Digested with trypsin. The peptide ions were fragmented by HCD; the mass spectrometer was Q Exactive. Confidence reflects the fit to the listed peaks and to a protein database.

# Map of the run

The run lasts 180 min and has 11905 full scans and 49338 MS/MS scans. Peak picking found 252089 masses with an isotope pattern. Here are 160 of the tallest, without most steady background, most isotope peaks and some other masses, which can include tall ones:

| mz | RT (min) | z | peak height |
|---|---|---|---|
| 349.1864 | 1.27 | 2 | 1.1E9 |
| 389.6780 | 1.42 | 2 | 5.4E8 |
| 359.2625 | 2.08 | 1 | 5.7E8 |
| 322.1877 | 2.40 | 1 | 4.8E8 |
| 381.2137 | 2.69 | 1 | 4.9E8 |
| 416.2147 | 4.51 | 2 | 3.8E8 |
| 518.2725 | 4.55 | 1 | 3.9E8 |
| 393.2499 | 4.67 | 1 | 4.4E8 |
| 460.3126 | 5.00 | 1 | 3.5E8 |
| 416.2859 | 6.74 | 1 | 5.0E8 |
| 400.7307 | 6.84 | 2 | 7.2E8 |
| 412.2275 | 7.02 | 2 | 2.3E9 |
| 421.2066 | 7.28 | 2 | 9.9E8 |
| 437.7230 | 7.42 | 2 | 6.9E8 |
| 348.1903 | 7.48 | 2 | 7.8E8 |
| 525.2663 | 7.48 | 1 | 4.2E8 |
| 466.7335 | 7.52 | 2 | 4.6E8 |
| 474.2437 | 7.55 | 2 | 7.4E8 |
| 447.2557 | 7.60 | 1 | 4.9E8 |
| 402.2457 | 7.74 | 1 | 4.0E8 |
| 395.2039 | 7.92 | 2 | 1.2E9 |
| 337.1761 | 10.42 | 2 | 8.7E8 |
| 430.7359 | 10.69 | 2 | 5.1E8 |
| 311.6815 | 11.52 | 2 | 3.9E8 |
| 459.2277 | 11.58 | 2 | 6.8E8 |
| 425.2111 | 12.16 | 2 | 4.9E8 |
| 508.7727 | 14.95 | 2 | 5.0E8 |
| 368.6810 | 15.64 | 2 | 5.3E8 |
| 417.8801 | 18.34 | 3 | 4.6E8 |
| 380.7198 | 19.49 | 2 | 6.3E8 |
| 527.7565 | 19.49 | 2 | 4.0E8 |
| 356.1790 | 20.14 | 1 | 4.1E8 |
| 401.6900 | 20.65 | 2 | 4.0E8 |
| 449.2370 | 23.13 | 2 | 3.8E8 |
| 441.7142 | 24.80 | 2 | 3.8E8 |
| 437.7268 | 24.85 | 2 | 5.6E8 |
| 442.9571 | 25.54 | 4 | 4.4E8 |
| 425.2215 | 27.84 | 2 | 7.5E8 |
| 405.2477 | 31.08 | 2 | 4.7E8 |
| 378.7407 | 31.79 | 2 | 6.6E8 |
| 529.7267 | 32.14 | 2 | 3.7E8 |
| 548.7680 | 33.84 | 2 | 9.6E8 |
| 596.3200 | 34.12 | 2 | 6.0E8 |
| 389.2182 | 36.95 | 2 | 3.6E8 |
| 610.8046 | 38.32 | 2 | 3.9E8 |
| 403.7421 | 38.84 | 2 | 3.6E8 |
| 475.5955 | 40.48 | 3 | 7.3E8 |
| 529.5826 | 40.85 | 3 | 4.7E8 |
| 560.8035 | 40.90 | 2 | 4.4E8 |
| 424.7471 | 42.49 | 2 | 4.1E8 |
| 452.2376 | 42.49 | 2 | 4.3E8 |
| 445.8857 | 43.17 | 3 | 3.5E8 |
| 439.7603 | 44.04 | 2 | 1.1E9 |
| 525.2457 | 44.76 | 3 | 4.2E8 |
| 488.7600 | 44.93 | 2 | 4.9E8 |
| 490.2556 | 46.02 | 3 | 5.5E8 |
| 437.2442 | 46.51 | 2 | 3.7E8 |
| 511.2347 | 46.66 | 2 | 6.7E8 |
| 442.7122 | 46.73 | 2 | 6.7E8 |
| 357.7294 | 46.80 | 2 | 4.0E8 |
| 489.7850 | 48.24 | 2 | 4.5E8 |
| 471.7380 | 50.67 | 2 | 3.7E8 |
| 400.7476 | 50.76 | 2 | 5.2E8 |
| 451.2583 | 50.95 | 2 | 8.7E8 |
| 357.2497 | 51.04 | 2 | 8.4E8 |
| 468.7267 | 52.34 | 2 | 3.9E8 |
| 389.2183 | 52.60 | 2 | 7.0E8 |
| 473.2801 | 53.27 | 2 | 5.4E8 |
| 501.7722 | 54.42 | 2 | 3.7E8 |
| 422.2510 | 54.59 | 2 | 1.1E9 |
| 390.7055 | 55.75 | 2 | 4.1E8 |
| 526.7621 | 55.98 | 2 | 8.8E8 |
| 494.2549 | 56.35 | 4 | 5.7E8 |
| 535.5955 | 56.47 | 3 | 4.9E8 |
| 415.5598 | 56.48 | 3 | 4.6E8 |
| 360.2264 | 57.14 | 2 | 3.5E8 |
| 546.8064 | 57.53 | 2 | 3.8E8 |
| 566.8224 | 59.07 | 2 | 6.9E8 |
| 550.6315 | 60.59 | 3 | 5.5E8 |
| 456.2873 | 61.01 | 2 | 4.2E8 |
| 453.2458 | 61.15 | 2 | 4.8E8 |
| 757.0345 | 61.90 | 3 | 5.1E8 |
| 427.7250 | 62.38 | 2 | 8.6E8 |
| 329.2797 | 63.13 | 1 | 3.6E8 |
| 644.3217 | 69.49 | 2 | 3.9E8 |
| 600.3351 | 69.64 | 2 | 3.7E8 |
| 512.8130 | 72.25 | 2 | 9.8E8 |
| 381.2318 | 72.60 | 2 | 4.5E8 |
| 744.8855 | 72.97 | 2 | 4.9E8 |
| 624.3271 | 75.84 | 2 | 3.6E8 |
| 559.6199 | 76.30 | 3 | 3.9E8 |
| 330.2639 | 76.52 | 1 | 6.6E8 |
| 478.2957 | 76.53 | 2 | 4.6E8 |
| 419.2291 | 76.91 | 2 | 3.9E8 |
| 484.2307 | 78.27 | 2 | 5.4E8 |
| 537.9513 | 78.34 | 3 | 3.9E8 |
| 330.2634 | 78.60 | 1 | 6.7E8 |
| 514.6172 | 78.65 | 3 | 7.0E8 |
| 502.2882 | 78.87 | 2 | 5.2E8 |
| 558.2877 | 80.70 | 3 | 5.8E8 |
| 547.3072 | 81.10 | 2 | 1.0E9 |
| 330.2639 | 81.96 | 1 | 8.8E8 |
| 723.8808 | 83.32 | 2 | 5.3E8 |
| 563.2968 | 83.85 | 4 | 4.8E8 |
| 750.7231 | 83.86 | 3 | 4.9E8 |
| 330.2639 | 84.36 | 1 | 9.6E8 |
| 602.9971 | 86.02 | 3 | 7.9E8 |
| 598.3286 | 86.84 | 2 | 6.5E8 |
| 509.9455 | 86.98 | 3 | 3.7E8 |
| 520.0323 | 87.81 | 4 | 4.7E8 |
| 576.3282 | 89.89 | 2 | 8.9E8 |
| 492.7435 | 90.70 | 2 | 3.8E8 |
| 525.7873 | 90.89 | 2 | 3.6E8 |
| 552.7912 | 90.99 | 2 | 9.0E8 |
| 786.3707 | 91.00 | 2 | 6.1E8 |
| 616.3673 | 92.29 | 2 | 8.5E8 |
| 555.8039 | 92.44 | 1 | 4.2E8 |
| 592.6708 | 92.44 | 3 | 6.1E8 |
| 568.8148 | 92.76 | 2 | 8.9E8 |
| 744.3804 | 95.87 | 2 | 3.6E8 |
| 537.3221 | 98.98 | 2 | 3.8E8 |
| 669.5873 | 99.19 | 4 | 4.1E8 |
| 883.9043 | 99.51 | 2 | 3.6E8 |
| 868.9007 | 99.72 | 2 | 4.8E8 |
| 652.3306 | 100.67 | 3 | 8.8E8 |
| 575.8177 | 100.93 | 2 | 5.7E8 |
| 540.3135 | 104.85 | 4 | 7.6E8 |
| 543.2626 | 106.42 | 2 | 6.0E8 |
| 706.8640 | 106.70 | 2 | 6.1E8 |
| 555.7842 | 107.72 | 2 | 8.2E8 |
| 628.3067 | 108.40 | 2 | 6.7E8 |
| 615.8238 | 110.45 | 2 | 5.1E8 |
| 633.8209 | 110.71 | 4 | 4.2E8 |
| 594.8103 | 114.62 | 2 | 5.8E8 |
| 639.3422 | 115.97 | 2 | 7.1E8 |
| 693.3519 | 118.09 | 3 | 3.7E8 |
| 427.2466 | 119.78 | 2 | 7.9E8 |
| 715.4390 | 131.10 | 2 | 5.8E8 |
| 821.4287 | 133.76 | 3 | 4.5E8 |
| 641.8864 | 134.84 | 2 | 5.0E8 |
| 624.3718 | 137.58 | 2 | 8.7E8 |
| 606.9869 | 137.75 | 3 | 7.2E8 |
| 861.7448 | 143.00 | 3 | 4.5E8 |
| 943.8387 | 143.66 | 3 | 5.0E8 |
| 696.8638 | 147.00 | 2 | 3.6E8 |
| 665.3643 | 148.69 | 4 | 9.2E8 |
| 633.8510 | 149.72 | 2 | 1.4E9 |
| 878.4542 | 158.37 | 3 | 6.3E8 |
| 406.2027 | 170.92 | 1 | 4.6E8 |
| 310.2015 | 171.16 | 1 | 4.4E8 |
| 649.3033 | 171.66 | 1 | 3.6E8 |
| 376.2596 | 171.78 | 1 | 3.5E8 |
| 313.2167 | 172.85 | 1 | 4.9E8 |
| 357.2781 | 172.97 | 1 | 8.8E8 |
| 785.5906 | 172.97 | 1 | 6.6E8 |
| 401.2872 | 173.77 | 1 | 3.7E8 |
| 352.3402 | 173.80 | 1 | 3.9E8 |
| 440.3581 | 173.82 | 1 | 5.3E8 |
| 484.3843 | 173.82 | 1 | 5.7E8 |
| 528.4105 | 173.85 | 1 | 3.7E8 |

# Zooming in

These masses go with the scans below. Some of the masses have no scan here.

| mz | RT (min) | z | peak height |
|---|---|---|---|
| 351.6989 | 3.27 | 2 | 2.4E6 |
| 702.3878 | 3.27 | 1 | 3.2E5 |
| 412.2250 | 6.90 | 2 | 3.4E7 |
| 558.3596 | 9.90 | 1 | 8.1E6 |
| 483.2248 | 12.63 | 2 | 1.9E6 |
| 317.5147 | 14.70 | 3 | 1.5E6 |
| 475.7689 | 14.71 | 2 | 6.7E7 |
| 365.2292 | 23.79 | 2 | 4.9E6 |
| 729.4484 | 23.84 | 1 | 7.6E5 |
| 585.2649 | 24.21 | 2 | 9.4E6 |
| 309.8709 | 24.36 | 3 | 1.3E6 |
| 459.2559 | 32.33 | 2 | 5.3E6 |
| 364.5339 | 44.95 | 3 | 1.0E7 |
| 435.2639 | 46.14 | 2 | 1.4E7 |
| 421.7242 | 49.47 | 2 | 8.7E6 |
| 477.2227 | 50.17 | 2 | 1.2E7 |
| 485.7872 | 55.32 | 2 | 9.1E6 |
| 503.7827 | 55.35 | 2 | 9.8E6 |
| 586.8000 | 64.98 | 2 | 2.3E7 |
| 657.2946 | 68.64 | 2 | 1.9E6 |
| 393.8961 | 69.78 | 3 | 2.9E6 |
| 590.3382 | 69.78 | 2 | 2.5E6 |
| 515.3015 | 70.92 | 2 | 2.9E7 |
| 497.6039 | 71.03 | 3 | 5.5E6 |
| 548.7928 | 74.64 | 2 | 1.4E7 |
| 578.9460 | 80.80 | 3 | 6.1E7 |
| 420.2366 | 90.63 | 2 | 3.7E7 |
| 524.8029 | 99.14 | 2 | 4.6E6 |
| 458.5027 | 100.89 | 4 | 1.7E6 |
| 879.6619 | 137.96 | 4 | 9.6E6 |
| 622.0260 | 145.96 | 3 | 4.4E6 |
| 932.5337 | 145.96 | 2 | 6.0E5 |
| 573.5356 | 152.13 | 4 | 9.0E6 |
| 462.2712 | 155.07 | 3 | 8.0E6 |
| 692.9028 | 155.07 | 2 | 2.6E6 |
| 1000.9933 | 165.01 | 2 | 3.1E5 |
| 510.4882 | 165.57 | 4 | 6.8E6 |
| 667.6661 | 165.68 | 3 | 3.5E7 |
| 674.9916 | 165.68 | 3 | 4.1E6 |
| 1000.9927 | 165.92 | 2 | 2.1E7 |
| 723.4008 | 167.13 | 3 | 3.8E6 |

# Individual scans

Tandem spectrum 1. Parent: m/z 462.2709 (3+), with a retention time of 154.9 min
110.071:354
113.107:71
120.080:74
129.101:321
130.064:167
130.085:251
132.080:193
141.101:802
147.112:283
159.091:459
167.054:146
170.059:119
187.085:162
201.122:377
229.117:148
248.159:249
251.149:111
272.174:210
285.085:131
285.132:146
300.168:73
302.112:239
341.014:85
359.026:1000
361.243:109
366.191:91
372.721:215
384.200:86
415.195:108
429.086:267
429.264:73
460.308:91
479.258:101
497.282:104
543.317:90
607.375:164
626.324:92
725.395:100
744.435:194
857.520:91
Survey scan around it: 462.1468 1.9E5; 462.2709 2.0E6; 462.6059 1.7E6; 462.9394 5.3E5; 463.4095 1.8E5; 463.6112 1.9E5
Labelled peaks: immonium W (159.091), immonium H (110.071), y_1-H2O (129.101), y_1 (147.112), y_1-NH3 (130.085), y_2 (248.159), y_6 2+ (372.721), a_2 (272.174), y_6 (744.435), y_5 (607.375), y_3 (361.243), b_3 (415.195), IHFV internal (497.282), DIIH internal (479.258), y_7 (857.520), y_4 (460.308), y_9 2+ (543.317), HFV internal (384.200), immonium F (120.080), b_2 (300.168), y_7 2+ (429.264)
Rank 1: LWDIIHFVLTK
Conf.: confident

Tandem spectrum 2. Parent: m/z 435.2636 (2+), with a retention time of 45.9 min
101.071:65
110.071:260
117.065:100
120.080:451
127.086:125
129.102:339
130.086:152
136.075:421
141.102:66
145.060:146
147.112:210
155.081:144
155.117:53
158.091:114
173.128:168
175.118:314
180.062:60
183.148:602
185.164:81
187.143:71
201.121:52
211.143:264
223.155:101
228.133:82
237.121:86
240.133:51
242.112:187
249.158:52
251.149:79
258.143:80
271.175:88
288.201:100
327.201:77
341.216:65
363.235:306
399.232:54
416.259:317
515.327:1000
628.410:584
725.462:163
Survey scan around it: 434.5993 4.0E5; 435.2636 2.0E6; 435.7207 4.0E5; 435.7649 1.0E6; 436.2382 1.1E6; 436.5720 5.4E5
Labelled peaks: y_4 (515.327), PL-CO internal (183.148), y_5 (628.410), y_3 (416.259), y_1 (175.118), y_6 2+ (363.235), PL internal (211.143), b_3 (242.112), y_6 (725.462), b_2 (145.060), GP internal (155.081), GP-CO internal (127.086), y_1-NH3 (158.091), y_2 (288.201), a_2 (117.065), y_2-NH3 (271.175), VQ internal (228.133), immonium Q (101.071), LVQ internal (341.216), y_3-NH3 (399.232)
Rank 1: SGPLVQIR
Conf.: fairly confident

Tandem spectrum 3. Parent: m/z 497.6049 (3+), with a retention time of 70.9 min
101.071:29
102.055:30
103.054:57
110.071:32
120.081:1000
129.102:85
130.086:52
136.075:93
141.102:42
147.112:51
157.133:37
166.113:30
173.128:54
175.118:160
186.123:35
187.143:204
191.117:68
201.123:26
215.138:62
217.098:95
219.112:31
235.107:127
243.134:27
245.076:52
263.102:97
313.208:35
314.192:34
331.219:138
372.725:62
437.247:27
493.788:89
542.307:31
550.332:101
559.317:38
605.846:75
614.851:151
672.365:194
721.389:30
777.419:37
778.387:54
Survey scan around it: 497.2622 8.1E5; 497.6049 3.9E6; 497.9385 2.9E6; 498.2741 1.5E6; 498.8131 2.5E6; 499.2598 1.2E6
Labelled peaks: immonium F (120.081), y_10 2+ (672.365), y_1 (175.118), y_9 2+ (614.851), y_2 (331.219), a_2 (235.107), y_8 2+ (550.332), b_2 (263.102), y_7 2+ (493.788), y_9-H2O 2+ (605.846), y_5 2+ (372.725), EL-CO internal (215.138), DE internal (245.076), y_2-H2O (313.208), y_2-NH3 (314.192), y_4-NH3 (542.307), immonium E (102.055), y_2 2+ (166.113), EL internal (243.134), y_6 2+ (437.247)
Rank 1: FDELLEK[+57.0215]IDRR
Conf.: leaning

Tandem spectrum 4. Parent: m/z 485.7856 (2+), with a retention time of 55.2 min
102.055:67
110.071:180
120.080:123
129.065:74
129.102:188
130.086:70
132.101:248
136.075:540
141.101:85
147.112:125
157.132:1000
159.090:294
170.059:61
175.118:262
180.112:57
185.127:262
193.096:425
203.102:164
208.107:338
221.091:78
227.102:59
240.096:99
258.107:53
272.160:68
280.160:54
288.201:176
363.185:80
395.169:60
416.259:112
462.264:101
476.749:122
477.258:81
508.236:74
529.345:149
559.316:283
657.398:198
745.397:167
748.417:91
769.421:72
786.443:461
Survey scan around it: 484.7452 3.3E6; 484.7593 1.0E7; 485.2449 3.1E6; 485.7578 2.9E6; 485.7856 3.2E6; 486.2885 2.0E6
Labelled peaks: a_2 (157.132), y_6 (786.443), y_1 (175.118), b_2 (185.127), y_5 (657.398), y_2 (288.201), y_4 (529.345), y_3 (416.259), y_6-NH3 (769.421), immonium E (102.055)
Rank 1: AIEQLQIR
Conf.: confident

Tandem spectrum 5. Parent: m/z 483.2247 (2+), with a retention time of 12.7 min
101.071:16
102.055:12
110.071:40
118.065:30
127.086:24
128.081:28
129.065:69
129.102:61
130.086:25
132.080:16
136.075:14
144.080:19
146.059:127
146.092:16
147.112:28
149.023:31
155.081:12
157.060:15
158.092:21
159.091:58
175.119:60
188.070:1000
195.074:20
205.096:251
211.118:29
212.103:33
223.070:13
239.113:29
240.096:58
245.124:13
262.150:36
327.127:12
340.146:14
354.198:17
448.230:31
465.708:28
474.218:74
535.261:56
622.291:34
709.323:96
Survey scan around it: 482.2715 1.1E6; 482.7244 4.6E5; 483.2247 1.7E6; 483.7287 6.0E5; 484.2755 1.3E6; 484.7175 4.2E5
Labelled peaks: y_6 (709.323), parent-H2O 2+ (474.218), y_1 (175.119), b_2-NH3 (240.096), immonium W (159.091), y_4 (535.261), y_2 (262.150), y_5 (622.291), y_3 (448.230), b_2-H2O (239.113), y_1-NH3 (158.092), a_1 (101.071), y_2-NH3 (245.124), b_3-NH3 (327.127)
Rank 1: QQSSSWSR
Conf.: confident

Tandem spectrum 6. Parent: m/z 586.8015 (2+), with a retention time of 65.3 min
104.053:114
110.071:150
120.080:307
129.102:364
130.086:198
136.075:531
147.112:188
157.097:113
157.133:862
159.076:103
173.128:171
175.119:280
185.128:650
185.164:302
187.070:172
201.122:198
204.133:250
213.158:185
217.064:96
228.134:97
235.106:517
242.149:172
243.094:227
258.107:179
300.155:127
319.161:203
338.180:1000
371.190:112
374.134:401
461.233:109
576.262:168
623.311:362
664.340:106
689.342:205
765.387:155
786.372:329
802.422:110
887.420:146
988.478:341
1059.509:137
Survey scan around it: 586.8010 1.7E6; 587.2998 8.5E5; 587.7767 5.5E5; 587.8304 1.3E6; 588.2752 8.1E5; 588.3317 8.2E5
Labelled peaks: y_2 (338.180), a_2 (157.133), b_2 (185.128), immonium Y (136.075), y_5 (623.311), y_8 (988.478), y_6 (786.372), y_1 (175.119), y_7 (887.420), y_9 (1059.509)
Rank 1: IATTYGLDYR
Conf.: confident

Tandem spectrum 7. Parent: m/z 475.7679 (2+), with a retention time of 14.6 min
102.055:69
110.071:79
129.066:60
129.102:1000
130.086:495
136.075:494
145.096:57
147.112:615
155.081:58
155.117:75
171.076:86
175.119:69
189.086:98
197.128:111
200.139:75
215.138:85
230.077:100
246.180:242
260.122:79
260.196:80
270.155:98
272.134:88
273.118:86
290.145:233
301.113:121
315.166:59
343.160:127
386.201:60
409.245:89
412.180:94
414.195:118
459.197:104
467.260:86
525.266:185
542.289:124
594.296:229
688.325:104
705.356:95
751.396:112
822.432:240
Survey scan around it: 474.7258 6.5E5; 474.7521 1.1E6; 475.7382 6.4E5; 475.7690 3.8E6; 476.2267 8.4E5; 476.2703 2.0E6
Labelled peaks: y_1-H2O (129.102), y_1 (147.112), y_1-NH3 (130.086), immonium Y (136.075), y_2 (246.180), y_7 (822.432), b_5-NH3 (525.266), DNL internal (343.160), b_5 (542.289), ADN internal (301.113), ADNL internal (414.195), y_6 (751.396), b_6-NH3 (688.325), DN internal (230.077), b_6 (705.356), b_4-NH3 (412.180), y_3 (409.245), b_2 (200.139), b_3 (315.166)
Rank 1: KADNLYVK
Conf.: confident

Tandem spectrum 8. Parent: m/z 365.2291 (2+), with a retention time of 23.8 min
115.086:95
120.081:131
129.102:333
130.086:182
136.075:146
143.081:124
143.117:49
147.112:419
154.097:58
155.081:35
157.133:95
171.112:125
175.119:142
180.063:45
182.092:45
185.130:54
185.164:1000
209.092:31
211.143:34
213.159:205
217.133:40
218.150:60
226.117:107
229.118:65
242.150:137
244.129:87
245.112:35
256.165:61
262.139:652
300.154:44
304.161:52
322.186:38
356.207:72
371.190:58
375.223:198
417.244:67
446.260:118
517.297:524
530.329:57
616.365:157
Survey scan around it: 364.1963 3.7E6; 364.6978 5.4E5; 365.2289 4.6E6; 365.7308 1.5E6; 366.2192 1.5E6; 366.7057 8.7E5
Labelled peaks: a_2 (185.164), y_2 (262.139), y_5 (517.297), y_1 (147.112), y_1-H2O (129.102), b_2 (213.159), y_3 (375.223), y_1-NH3 (130.086), y_6 (616.365), VAA internal (242.150), VA internal (171.112), AA internal (143.081), y_4 (446.260), AA-CO internal (115.086), y_2-H2O (244.129), ID internal (229.118), AAI internal (256.165), AAID internal (371.190), VA-CO internal (143.117), AID internal (300.154), y_2-NH3 (245.112)
Rank 1: IVAAIDK
Conf.: fairly confident

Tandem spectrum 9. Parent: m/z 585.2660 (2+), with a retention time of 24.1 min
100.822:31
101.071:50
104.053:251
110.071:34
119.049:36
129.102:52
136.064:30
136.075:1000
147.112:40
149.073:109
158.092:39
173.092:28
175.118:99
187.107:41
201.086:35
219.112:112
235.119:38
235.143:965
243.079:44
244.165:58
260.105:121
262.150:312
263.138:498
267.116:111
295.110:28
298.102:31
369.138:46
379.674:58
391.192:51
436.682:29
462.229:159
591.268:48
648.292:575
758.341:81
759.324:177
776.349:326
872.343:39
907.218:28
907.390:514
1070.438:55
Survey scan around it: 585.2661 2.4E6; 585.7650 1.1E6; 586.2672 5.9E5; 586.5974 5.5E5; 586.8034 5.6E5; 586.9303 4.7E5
Labelled peaks: immonium Y (136.075), a_2 (235.143), y_6 (648.292), y_8 (907.390), b_2 (263.138), y_7 (776.349), y_2 (262.150), immonium M (104.053), y_7-NH3 (759.324), y_4 (462.229), MQ internal (260.105), YM-CO internal (267.116), y_1 (175.118), y_7-H2O (758.341), y_7-H2O 2+ (379.674), y_3 (391.192), immonium Q (101.071), y_5 (591.268), y_1-NH3 (158.092), EA internal (201.086), YM internal (295.110), EA-CO internal (173.092)
Rank 1: VYMQGEAESR
Conf.: confident

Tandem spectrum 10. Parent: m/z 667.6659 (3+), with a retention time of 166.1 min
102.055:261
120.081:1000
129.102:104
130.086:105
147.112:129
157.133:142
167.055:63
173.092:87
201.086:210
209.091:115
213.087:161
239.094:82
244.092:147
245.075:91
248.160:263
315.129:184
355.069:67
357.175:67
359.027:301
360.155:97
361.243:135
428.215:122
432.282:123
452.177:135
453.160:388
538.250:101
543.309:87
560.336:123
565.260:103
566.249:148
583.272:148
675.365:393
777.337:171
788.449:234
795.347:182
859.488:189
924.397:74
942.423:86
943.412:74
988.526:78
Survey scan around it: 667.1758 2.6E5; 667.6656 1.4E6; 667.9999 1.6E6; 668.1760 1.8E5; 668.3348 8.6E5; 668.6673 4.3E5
Labelled peaks: immonium F (120.081), y_6 (675.365), b_4-NH3 (453.160), y_2 (248.160), immonium E (102.055), y_7 (788.449), AE internal (201.086), y_8 (859.488), DQA internal (315.129), b_7 (795.347), b_7-H2O (777.337), PD internal (213.087), b_5 (583.272), b_5-NH3 (566.249), DQ internal (244.092), b_4-H2O (452.177), y_3 (361.243), y_1 (147.112), y_4 (432.282), y_5 (560.336), AIDQ internal (428.215), b_2-NH3 (209.091), y_1-NH3 (130.086), y_1-H2O (129.102), b_5-H2O (565.260), PDF internal (360.155), ED internal (245.075), y_5-NH3 (543.309), AE-CO internal (173.092), b_8 (942.423), y_9 (988.526), b_8-H2O (924.397), IDQ internal (357.175)
Rank 1: QPEDIPDFAEAIDQALTK
Conf.: confident

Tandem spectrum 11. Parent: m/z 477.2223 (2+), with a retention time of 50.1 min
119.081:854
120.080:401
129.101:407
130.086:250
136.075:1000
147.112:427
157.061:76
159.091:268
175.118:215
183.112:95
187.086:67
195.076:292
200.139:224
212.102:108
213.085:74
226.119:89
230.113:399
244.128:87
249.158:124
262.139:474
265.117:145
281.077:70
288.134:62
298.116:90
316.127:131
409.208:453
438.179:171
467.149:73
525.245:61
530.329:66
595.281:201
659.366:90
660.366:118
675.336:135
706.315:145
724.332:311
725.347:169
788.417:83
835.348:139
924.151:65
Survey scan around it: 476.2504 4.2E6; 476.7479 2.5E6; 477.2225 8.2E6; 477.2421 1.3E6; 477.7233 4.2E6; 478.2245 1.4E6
Labelled peaks: y_2 (262.139), y_3 (409.208), y_1 (147.112), y_1-H2O (129.101), immonium F (120.080), b_2 (230.113), y_5 (724.332), immonium W (159.091), y_1-NH3 (130.086), y_4 (595.281), y_5-H2O (706.315), y_6-NH3 (835.348), EW internal (316.127), b_2-H2O (212.102), EW-H2O internal (298.116), y_2-H2O (244.128), b_2-NH3 (213.085), EW-CO internal (288.134)
Rank 1: TQEWFDK
Conf.: confident

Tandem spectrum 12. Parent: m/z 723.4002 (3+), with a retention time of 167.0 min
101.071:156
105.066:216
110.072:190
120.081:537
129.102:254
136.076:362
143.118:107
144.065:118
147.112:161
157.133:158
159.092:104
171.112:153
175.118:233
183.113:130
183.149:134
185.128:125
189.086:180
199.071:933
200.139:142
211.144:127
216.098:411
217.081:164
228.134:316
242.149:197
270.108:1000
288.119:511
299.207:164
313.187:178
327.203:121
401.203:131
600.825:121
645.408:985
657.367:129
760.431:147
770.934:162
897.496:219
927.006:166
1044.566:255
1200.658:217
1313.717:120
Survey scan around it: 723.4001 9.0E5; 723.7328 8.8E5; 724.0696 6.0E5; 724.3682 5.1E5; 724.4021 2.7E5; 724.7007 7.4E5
Labelled peaks: b_3-H2O (270.108), y_5 (645.408), b_2-H2O (199.071), immonium F (120.081), b_3 (288.119), QV internal (228.134), y_8 (1044.566), y_1 (175.118), y_7 (897.496), y_10 (1200.658), LQ internal (242.149), immonium H (110.072), a_2 (189.086), ALQ internal (313.187), b_2 (217.081), y_14 2+ (770.934), AL-CO internal (157.133), immonium Q (101.071), VA internal (171.112), y_6 (760.431), QV-CO internal (200.139), PL-CO internal (183.149), b_4 (401.203), y_11 2+ (657.367), PL internal (211.144), AL internal (185.128), y_10 2+ (600.825), VAGV internal (327.203), y_11 (1313.717), VA-CO internal (143.118)
Rank 1: DTALQVAGVIGVFHDPLFLR
Conf.: confident

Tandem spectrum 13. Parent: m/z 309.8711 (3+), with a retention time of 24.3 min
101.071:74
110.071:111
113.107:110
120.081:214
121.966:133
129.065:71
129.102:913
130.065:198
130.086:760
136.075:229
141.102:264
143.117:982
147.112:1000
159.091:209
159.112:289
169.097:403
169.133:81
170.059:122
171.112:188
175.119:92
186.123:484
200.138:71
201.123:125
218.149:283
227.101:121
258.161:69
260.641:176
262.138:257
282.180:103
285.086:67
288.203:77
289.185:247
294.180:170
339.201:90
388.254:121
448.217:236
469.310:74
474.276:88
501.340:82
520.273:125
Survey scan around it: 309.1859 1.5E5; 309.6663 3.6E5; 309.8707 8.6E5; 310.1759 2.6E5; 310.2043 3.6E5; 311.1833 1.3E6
Labelled peaks: y_1 (147.112), y_1-H2O (129.102), y_1-NH3 (130.086), y_2 (218.149), y_3 (289.185), y_2-NH3 (201.123), y_4 (388.254), y_5 (501.340), a_2 (101.071), GLK[+57.0215]I internal (469.310), y_2-H2O (200.138), b_2 (129.065)
Rank 1: AGLK[+57.0215]IVAAK
Conf.: leaning

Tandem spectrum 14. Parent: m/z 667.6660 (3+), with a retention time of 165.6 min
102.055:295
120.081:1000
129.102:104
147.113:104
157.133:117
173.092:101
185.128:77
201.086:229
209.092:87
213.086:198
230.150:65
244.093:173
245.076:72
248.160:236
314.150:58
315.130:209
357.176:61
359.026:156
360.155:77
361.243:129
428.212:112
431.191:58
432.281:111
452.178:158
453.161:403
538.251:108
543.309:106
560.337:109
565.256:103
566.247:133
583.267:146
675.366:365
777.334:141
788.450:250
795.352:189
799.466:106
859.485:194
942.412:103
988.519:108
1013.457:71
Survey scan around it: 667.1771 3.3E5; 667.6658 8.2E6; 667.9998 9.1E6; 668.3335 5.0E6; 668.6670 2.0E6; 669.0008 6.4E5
The same precursor as scan 10. The peaks in common include scan 10's y_2, y_3, y_4, y_5, y_6, y_7, y_8 and y_9.
Labelled peaks: immonium F (120.081), b_4-NH3 (453.161), y_6 (675.366), immonium E (102.055), y_7 (788.450), y_2 (248.160), AE internal (201.086), DQA internal (315.130), PD internal (213.086), y_8 (859.485), b_7 (795.352), DQ internal (244.093), b_4-H2O (452.178), b_5 (583.267), b_7-H2O (777.334), b_5-NH3 (566.247), y_3 (361.243), AI-CO internal (157.133), AIDQ internal (428.212), y_4 (432.281), y_5 (560.337), y_9 (988.519), y_5-NH3 (543.309), y_1 (147.113), y_1-H2O (129.102), b_8 (942.412), b_5-H2O (565.256), AE-CO internal (173.092), b_2-NH3 (209.092), AI internal (185.128), PDF internal (360.155), ED internal (245.076), b_9 (1013.457), y_2-H2O (230.150), IDQ internal (357.176), PDFA internal (431.191)
Rank 1: QPEDIPDFAEAIDQALTK
Conf.: confident

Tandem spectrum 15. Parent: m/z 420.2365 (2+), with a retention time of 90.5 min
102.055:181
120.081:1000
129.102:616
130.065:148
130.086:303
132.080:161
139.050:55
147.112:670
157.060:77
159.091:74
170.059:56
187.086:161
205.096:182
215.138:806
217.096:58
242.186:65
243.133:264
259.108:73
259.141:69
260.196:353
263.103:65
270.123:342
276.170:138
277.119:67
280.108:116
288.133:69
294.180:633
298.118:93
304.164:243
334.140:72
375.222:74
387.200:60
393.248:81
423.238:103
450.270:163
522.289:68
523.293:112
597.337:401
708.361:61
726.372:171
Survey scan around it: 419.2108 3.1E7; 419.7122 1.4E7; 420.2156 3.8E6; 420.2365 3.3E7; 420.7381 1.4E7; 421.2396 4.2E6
Labelled peaks: immonium F (120.081), a_2 (215.138), y_1 (147.112), y_2 (294.180), y_1-H2O (129.102), y_5 (597.337), y_1-NH3 (130.086), b_2 (243.133), FGV internal (304.164), FG internal (205.096), immonium E (102.055), y_4 (450.270), y_2-H2O (276.170), y_3 (393.248), EF-H2O internal (259.108), EFG internal (334.140), EF internal (277.119)
Rank 1: LEFGVFK
Conf.: confident

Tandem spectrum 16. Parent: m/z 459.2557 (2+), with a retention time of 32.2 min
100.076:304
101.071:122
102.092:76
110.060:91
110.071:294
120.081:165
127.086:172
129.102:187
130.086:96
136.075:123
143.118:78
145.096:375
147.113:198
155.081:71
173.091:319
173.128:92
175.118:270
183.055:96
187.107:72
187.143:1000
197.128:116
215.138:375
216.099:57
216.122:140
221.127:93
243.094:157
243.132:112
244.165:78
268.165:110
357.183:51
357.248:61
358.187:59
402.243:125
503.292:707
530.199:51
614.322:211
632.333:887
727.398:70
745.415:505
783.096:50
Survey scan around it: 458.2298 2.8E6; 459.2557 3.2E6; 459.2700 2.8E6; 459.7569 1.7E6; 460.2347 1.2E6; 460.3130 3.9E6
Labelled peaks: TI-CO internal (187.143), y_5 (632.333), y_4 (503.292), y_6 (745.415), TI internal (215.138), a_2 (145.096), b_2 (173.091), y_1 (175.118), y_5-H2O (614.322), y_3 (402.243), TI-H2O internal (197.128), IE internal (243.132), b_3-H2O (268.165), b_2-H2O (155.081), TN internal (216.099)
Rank 1: ATIETNLR
Conf.: fairly confident

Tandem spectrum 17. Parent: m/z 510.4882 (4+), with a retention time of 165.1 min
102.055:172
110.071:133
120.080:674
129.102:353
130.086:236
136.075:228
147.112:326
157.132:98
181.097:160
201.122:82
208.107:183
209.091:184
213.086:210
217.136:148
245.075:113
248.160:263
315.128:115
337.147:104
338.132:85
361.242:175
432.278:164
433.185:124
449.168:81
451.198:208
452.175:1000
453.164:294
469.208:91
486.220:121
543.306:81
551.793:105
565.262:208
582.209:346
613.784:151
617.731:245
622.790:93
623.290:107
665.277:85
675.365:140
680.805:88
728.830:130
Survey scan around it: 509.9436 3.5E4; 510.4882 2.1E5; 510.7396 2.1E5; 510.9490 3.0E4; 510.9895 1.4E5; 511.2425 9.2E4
Labelled peaks: b_4-H2O (452.175), immonium F (120.080), y_1-H2O (129.102), y_1 (147.112), b_4-NH3 (453.164), y_2 (248.160), y_1-NH3 (130.086), PD internal (213.086), b_5-H2O (565.262), b_2-NH3 (209.091), b_2-H2O (208.107), y_3 (361.242), immonium E (102.055), y_4 (432.278), y_11-H2O 2+ (613.784), y_6 (675.365), y_13 2+ (728.830), DQA internal (315.128), ED internal (245.075), y_11 2+ isotope (623.290), b_3-H2O (337.147), y_11 2+ (622.790), b_3-NH3 (338.132), y_5-NH3 (543.306)
Rank 1: QPEDIPDFAEAIDQALTK, carrying a potassium ion in place of a proton (+37.956 Da) at an undetermined site
Conf.: tentative

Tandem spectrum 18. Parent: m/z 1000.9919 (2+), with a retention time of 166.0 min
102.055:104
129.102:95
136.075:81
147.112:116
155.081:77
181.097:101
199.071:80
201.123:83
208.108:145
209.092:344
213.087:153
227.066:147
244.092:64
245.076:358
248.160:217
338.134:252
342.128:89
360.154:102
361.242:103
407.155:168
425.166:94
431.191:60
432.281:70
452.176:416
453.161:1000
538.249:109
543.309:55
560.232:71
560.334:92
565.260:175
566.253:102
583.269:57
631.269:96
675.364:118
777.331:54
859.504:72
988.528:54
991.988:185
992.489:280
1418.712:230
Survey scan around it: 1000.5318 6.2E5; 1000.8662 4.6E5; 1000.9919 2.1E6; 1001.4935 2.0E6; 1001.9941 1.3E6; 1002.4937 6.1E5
The same neutral mass as scan 10, at another charge and at about the same time. The peaks in common include scan 10's b_5, y_1, y_2, y_3, y_4, y_5, y_6 and y_9.
Labelled peaks: b_4-NH3 (453.161), b_4-H2O (452.176), ED internal (245.076), b_2-NH3 (209.092), parent-NH3 2+ (992.489), b_3-NH3 (338.134), y_13 (1418.712), y_2 (248.160), parent-H2O 2+ (991.988), b_5-H2O (565.260), PD internal (213.087), ED-H2O internal (227.066), b_2-H2O (208.108), y_6 (675.364), y_1 (147.112), immonium E (102.055), y_3 (361.242), PDF internal (360.154), PDFAEA internal (631.269), y_1-H2O (129.102), y_5 (560.334), PED internal (342.128), PDFAE internal (560.232), y_4 (432.281), DQ internal (244.092), PDFA internal (431.191), b_5 (583.269), y_5-NH3 (543.309), y_9 (988.528), b_7-H2O (777.331)
Rank 1: QPEDIPDFAEAIDQALTK
Conf.: confident

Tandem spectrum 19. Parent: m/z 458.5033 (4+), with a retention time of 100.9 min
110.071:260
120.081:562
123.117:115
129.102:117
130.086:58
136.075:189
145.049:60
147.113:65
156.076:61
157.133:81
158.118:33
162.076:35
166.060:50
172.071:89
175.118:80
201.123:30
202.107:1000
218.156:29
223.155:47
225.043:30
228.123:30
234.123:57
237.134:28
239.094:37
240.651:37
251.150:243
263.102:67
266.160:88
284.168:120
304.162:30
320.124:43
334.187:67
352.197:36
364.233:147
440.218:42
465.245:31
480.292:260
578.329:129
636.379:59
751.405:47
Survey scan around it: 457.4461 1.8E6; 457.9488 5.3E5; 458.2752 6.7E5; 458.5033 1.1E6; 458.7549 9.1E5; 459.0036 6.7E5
Labelled peaks: immonium F (120.081), immonium H (110.071), y_4 (480.292), b_2 (251.150), b_3 (364.233), b_5 (578.329), y_2 (284.168), y_1-H2O (129.102), NG internal (172.071), y_2-H2O (266.160), FD internal (263.102), PVH internal (334.187), y_1 (147.113), y_6 (636.379), y_1-NH3 (130.086), a_2 (223.155), y_7 (751.405), FDG internal (320.124), y_4 2+ (240.651), HLVD internal (465.245), VH internal (237.134)
Rank 1: LHLVDLNGAFDGVPVHK
Conf.: confident

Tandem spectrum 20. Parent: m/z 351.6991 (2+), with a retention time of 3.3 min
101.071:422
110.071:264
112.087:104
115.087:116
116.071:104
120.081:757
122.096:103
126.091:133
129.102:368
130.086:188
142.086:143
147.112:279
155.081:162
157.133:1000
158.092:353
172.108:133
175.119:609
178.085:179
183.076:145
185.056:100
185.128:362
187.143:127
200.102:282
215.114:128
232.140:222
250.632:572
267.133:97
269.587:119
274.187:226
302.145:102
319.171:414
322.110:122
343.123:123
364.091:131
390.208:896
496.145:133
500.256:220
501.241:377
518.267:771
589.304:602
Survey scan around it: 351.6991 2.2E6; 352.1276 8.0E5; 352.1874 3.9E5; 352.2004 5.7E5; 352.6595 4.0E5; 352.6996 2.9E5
Labelled peaks: a_2 (157.133), y_4 (390.208), y_5 (518.267), y_1 (175.119), y_6 (589.304), y_5-H2O 2+ (250.632), immonium Q (101.071), y_3 (319.171), y_5-NH3 (501.241), b_2 (185.128), y_1-NH3 (158.092), AQ internal (200.102), y_2 (232.140), y_5-H2O (500.256), AQ-CO internal (172.108), y_2-NH3 (215.114), immonium R-NH3 (112.087), y_3-NH3 (302.145)
Rank 1: LAQASGR
Conf.: confident

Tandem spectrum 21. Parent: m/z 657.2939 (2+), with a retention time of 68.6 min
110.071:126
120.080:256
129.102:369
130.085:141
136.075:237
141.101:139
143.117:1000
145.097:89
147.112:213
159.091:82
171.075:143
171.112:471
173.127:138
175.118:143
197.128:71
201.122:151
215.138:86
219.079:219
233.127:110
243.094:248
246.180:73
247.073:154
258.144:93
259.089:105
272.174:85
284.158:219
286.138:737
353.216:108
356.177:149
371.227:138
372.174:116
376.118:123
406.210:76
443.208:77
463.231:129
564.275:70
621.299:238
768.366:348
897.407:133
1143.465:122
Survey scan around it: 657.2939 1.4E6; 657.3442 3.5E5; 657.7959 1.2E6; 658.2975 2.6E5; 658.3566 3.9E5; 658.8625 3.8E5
Labelled peaks: a_2 (143.117), b_3 (286.138), b_2 (171.112), y_1-H2O (129.102), y_7 (768.366), immonium F (120.080), y_6 (621.299), DM-CO internal (219.079), y_1 (147.112), DM internal (247.073), y_1-NH3 (130.085), y_8 (897.407), y_4 (463.231), DME internal (376.118), y_10 (1143.465), a_3 (258.144), y_3 (406.210), y_2 (246.180), y_5 (564.275)
Rank 1: AVDMEFGTGC[+57.0215]VK
Conf.: confident

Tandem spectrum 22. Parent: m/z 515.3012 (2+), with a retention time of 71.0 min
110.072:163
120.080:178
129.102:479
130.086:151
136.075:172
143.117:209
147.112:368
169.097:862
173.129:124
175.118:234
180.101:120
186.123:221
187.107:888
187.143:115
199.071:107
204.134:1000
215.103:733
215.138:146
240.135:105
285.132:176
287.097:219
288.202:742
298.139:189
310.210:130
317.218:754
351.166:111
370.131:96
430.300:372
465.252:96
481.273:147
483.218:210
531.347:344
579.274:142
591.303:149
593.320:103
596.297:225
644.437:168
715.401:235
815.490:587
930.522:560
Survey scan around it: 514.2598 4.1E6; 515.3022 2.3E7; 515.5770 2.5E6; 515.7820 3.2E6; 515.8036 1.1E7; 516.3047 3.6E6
Labelled peaks: y_2 (204.134), a_2 (187.107), y_3 (317.218), b_2 (215.103), y_8 (815.490), y_9 (930.522), y_1-H2O (129.102), y_4 (430.300), y_1 (147.112), y_5 (531.347), y_2-H2O (186.123), DGN internal (287.097), y_6 (644.437), y_1-NH3 (130.086), LT internal (215.138), LT-CO internal (187.143)
Rank 1: VDGNLTLLGK
Conf.: confident

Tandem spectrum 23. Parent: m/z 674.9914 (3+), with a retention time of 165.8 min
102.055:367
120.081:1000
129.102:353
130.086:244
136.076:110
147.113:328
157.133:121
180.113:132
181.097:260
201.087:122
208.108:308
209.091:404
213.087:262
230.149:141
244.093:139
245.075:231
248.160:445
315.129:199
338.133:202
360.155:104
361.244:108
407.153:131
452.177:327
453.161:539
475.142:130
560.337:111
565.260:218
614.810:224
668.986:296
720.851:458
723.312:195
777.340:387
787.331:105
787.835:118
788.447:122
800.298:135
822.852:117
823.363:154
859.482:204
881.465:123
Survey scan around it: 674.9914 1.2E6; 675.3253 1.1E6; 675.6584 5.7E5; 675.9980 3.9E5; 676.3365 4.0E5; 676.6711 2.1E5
Labelled peaks: immonium F (120.081), b_4-NH3 (453.161), y_13 2+ (720.851), y_2 (248.160), b_2-NH3 (209.091), b_7-H2O (777.340), immonium E (102.055), y_1-H2O (129.102), y_1 (147.113), b_4-H2O (452.177), b_2-H2O (208.108), parent-H2O 3+ (668.986), PD internal (213.087), y_1-NH3 (130.086), ED internal (245.075), y_11 2+ (614.810), b_5-H2O (565.260), b_3-NH3 (338.133), y_2-H2O (230.149), y_8 (881.465), AE internal (201.087), y_5 (560.337), y_3 (361.244), PDF internal (360.155)
Rank 1: QPEDIPDFAEAIDQALTK and a sodium ion in place of a proton (+21.982 Da), position not fixed by the fragments
Conf.: tentative

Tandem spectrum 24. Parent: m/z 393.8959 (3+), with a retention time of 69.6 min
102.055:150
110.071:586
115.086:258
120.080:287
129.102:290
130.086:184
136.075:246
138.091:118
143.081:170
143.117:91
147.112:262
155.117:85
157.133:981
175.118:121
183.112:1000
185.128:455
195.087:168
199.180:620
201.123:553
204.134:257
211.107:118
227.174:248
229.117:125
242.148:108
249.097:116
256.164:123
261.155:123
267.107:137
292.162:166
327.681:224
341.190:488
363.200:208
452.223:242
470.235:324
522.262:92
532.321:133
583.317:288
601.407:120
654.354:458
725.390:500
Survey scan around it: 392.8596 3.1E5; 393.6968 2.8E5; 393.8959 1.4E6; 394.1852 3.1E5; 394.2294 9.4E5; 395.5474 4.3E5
Labelled peaks: LA-CO internal (157.133), IL-CO internal (199.180), immonium H (110.071), a_2 (201.123), y_7 (725.390), y_3 (341.190), y_6 (654.354), LA internal (185.128), y_4 (470.235), y_1-H2O (129.102), y_5 (583.317), y_1 (147.112), AA-CO internal (115.086), y_2 (204.134), IL internal (227.174), y_4-H2O (452.223), y_6 2+ (327.681), y_7 2+ (363.200), y_1-NH3 (130.086), AA internal (143.081), HG internal (195.087), y_5 2+ (292.162), a_1 (102.055), EH internal (267.107), b_2 (229.117), LAA internal (256.164), b_2-H2O (211.107), EH-H2O internal (249.097)
Rank 1: EVILAAIEHGK
Conf.: confident

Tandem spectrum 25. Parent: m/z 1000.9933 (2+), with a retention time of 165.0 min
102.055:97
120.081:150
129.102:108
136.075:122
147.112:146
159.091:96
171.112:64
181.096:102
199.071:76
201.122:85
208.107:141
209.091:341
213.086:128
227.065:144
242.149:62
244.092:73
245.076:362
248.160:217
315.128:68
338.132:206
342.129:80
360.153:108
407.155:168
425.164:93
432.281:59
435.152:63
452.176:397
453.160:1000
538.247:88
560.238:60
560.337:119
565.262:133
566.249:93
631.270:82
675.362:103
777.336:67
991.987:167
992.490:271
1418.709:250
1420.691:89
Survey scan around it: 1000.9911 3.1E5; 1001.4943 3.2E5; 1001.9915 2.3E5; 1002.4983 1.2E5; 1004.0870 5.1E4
The same precursor as scan 18. The peaks in common include scan 18's y_1, y_2, y_4, y_5, y_6 and y_13.
Labelled peaks: b_4-NH3 (453.160), b_4-H2O (452.176), ED internal (245.076), b_2-NH3 (209.091), parent-H2O 2+ isotope (992.490), y_13 (1418.709), y_2 (248.160), b_3-NH3 (338.132), parent-H2O 2+ (991.987), immonium F (120.081), y_1 (147.112), ED-H2O internal (227.065), b_2-H2O (208.107), b_5-H2O (565.262), PD internal (213.086), y_5 (560.337), y_1-H2O (129.102), PDF internal (360.153), y_6 (675.362), immonium E (102.055), b_5-NH3 (566.249), PDFAEA internal (631.270), PED internal (342.129), DQ internal (244.092), DQA internal (315.128), b_7-H2O (777.336), y_4 (432.281)
Rank 1: QPEDIPDFAEAIDQALTK
Conf.: fairly confident

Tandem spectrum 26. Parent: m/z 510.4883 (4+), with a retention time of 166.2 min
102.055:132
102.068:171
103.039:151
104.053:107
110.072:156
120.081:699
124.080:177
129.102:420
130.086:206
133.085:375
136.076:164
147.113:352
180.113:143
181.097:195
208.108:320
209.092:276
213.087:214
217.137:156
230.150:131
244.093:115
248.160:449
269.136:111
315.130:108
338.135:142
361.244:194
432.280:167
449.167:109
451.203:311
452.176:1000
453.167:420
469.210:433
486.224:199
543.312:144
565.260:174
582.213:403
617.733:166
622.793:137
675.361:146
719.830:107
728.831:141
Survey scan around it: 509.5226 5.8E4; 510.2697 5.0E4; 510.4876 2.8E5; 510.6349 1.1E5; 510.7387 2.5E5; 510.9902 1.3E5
Labelled peaks: b_4-H2O (452.176), immonium F (120.081), y_2 (248.160), b_4-NH3 (453.167), y_1-H2O (129.102), y_1 (147.113), b_2-H2O (208.108), b_2-NH3 (209.092), PD internal (213.087), y_1-NH3 (130.086), y_3 (361.244), b_5-H2O (565.260), y_4 (432.280), y_6 (675.361), y_5-NH3 (543.312), b_3-NH3 (338.135), y_13 2+ (728.831), y_11 2+ (622.793), immonium E (102.055), y_2-H2O (230.150), DQ internal (244.093), DQA internal (315.130), y_13-H2O 2+ (719.830)
Rank 1: QPEDIPDFAEAIDQALTK with a potassium ion in place of a proton (+37.956 Da); the site is not settled
Conf.: tentative

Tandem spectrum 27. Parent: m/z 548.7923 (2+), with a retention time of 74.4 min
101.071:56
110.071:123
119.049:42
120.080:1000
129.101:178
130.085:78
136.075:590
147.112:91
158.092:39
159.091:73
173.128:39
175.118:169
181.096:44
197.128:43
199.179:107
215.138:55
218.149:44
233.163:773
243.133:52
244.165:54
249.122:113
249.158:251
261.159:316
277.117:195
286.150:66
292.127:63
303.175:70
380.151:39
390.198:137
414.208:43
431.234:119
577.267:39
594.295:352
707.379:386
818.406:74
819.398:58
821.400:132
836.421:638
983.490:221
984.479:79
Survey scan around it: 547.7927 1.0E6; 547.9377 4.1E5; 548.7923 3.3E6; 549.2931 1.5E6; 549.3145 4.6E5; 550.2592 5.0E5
Labelled peaks: immonium F (120.080), a_2 (233.163), y_6 (836.421), immonium Y (136.075), y_5 (707.379), y_4 (594.295), b_2 (261.159), y_7 (983.490), FE internal (277.117), y_1 (175.118), b_3 (390.198), y_3 (431.234), FE-CO internal (249.122), y_6-H2O (818.406), y_2 (303.175), y_2-NH3 (286.150), YQ internal (292.127), y_6-NH3 (819.398), immonium Q (101.071), EL-CO internal (215.138), EL internal (243.133), y_3-NH3 (414.208), y_4-NH3 (577.267), y_1-NH3 (158.092)
Rank 1: IFELYQQR
Conf.: confident

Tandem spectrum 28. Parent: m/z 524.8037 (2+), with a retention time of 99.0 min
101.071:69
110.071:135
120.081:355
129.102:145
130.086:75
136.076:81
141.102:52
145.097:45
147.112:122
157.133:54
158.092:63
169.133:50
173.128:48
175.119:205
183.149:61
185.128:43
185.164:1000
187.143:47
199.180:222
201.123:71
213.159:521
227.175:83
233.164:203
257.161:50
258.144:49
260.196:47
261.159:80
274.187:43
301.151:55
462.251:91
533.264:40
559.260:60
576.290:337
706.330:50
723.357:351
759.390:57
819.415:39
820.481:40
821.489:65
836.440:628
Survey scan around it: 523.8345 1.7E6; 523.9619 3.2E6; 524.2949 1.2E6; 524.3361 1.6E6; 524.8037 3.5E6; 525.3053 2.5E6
Labelled peaks: a_2 (185.164), y_7 (836.440), b_2 (213.159), immonium F (120.081), y_6 (723.357), y_5 (576.290), y_1 (175.119), LF-CO internal (233.164), y_4 (462.251), LF internal (261.159), y_1-NH3 (158.092), y_5-NH3 (559.260), y_2-NH3 (257.161), y_6-NH3 (706.330), y_2 (274.187), y_7-NH3 (819.415)
Rank 1: LVLFNGMVR
Conf.: confident

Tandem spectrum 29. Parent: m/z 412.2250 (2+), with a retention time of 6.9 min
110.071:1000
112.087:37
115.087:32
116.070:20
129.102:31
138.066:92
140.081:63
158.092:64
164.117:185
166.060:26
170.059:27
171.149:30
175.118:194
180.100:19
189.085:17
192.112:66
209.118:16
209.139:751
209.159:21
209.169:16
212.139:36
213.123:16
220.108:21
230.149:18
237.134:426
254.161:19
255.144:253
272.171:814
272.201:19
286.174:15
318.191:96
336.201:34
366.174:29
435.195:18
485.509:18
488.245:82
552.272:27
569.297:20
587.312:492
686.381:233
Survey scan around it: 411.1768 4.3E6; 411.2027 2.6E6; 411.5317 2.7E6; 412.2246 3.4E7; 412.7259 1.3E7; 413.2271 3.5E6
Labelled peaks: immonium H (110.071), y_2 (272.171), a_2 (209.139), y_5 (587.312), b_2 (237.134), y_2-NH3 (255.144), y_6 (686.381), y_1 (175.118), b_3-H2O (318.191), y_4 (488.245), y_1-NH3 (158.092), immonium R-NH3 (112.087), b_3 (336.201), b_5 (552.272), y_5-H2O (569.297), y_2-H2O (254.161), VVS internal (286.174)
Rank 1: HVVSEPR
Conf.: confident

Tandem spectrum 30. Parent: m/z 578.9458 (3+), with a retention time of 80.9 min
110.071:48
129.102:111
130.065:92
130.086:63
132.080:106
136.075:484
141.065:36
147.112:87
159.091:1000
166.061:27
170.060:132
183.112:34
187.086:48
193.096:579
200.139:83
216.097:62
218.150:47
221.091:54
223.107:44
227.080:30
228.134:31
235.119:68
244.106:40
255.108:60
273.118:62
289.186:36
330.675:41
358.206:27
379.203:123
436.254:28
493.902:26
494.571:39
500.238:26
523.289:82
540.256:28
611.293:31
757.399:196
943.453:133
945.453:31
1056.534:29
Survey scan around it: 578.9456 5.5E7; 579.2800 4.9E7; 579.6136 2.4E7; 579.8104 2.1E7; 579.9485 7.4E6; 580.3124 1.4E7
Labelled peaks: no ion series assigned
Rank 1: no peptide assigned

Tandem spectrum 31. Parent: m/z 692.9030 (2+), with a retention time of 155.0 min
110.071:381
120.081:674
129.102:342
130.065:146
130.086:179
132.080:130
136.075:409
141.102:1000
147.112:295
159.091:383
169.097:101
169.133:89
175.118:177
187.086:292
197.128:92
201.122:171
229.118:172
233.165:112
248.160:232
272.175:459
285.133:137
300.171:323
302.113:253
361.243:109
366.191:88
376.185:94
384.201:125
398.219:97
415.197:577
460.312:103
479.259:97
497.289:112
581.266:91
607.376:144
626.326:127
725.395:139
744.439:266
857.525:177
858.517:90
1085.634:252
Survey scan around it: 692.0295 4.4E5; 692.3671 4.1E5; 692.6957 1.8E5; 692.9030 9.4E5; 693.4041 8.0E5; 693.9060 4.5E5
The same neutral mass as scan 1, at another charge and at about the same time. Shared peaks include that scan's b_3, y_1, y_2, y_3, y_4, y_5, y_6 and y_7.
Labelled peaks: immonium F (120.081), b_3 (415.197), a_2 (272.175), immonium W (159.091), immonium H (110.071), y_1-H2O (129.102), b_2 (300.171), y_1 (147.112), y_6 (744.439), WD internal (302.113), y_9 (1085.634), y_2 (248.160), y_1-NH3 (130.086), y_7 (857.525), DI internal (229.118), DI-CO internal (201.122), y_5 (607.376), HF internal (285.133), HFV internal (384.201), IHFV internal (497.289), y_3 (361.243), y_4 (460.312), DIIH internal (479.259), IHF internal (398.219)
Rank 1: LWDIIHFVLTK
Conf.: confident

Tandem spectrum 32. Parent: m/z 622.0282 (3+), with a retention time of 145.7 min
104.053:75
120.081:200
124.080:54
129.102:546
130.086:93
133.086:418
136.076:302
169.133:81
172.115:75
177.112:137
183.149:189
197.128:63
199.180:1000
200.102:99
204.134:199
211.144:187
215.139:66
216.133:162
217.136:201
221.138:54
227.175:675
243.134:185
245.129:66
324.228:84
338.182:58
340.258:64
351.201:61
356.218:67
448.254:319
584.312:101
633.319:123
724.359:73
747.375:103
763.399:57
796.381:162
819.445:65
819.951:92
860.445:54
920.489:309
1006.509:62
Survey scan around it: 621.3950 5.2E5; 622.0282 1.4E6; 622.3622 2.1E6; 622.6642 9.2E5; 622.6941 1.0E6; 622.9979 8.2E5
Labelled peaks: a_2 (199.180), b_2 (227.175), y_1-H2O (129.102), y_4 (448.254), y_8 (920.489), immonium F (120.081), y_2 (204.134), LE internal (243.134), SK internal (216.133), y_11-NH3 2+ (633.319), y_1-NH3 (130.086), y_14 2+ isotope (819.951), PV-CO internal (169.133), y_6 (724.359), ILE internal (356.218), PF internal (245.129), LE-CO internal (215.139), y_14 2+ (819.445), b_3 (340.258), PV internal (197.128), y_3 (351.201)
Rank 1: LLILEFSKPVFEPFGK
Conf.: fairly confident

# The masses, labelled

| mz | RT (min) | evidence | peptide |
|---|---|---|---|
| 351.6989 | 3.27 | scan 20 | LAQASGR |
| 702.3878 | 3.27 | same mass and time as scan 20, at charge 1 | LAQASGR |
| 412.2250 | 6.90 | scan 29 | HVVSEPR |
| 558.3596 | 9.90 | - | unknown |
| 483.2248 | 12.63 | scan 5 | QQSSSWSR |
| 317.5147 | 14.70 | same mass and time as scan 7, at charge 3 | KADNLYVK |
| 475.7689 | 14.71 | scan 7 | KADNLYVK |
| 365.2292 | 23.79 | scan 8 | IVAAIDK |
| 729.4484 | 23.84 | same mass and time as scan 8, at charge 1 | IVAAIDK |
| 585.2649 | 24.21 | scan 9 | VYMQGEAESR |
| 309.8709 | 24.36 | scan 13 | AGLK[+57.0215]IVAAK (uncertain) |
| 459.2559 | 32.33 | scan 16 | ATIETNLR |
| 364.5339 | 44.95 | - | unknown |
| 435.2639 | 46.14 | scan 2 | SGPLVQIR |
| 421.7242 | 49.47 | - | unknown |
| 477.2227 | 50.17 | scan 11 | TQEWFDK |
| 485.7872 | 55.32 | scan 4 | AIEQLQIR |
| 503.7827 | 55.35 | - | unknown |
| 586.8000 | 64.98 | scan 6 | IATTYGLDYR |
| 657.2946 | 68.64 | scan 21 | AVDMEFGTGC[+57.0215]VK |
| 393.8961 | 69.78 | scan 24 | EVILAAIEHGK |
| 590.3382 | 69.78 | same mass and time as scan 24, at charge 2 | EVILAAIEHGK |
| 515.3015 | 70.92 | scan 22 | VDGNLTLLGK |
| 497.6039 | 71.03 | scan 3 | FDELLEK[+57.0215]IDRR (uncertain) |
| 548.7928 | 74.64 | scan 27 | IFELYQQR |
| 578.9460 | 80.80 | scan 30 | unknown |
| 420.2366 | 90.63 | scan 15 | LEFGVFK |
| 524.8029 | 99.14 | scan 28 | LVLFNGMVR |
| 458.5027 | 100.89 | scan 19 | LHLVDLNGAFDGVPVHK |
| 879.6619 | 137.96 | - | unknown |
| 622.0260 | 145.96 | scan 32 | LLILEFSKPVFEPFGK |
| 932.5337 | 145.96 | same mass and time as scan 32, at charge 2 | LLILEFSKPVFEPFGK |
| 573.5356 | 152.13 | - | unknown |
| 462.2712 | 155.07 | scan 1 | LWDIIHFVLTK |
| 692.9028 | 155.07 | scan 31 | LWDIIHFVLTK |
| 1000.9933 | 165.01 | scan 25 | QPEDIPDFAEAIDQALTK |
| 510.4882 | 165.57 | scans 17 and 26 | QPEDIPDFAEAIDQALTK plus a potassium ion in place of a proton (+37.956 Da), site not determined (only a guess) |
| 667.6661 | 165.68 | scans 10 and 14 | QPEDIPDFAEAIDQALTK |
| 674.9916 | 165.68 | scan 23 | QPEDIPDFAEAIDQALTK plus a sodium ion in place of a proton (+21.982 Da), site not determined (only a guess) |
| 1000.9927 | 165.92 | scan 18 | QPEDIPDFAEAIDQALTK |
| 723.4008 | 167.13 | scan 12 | DTALQVAGVIGVFHDPLFLR |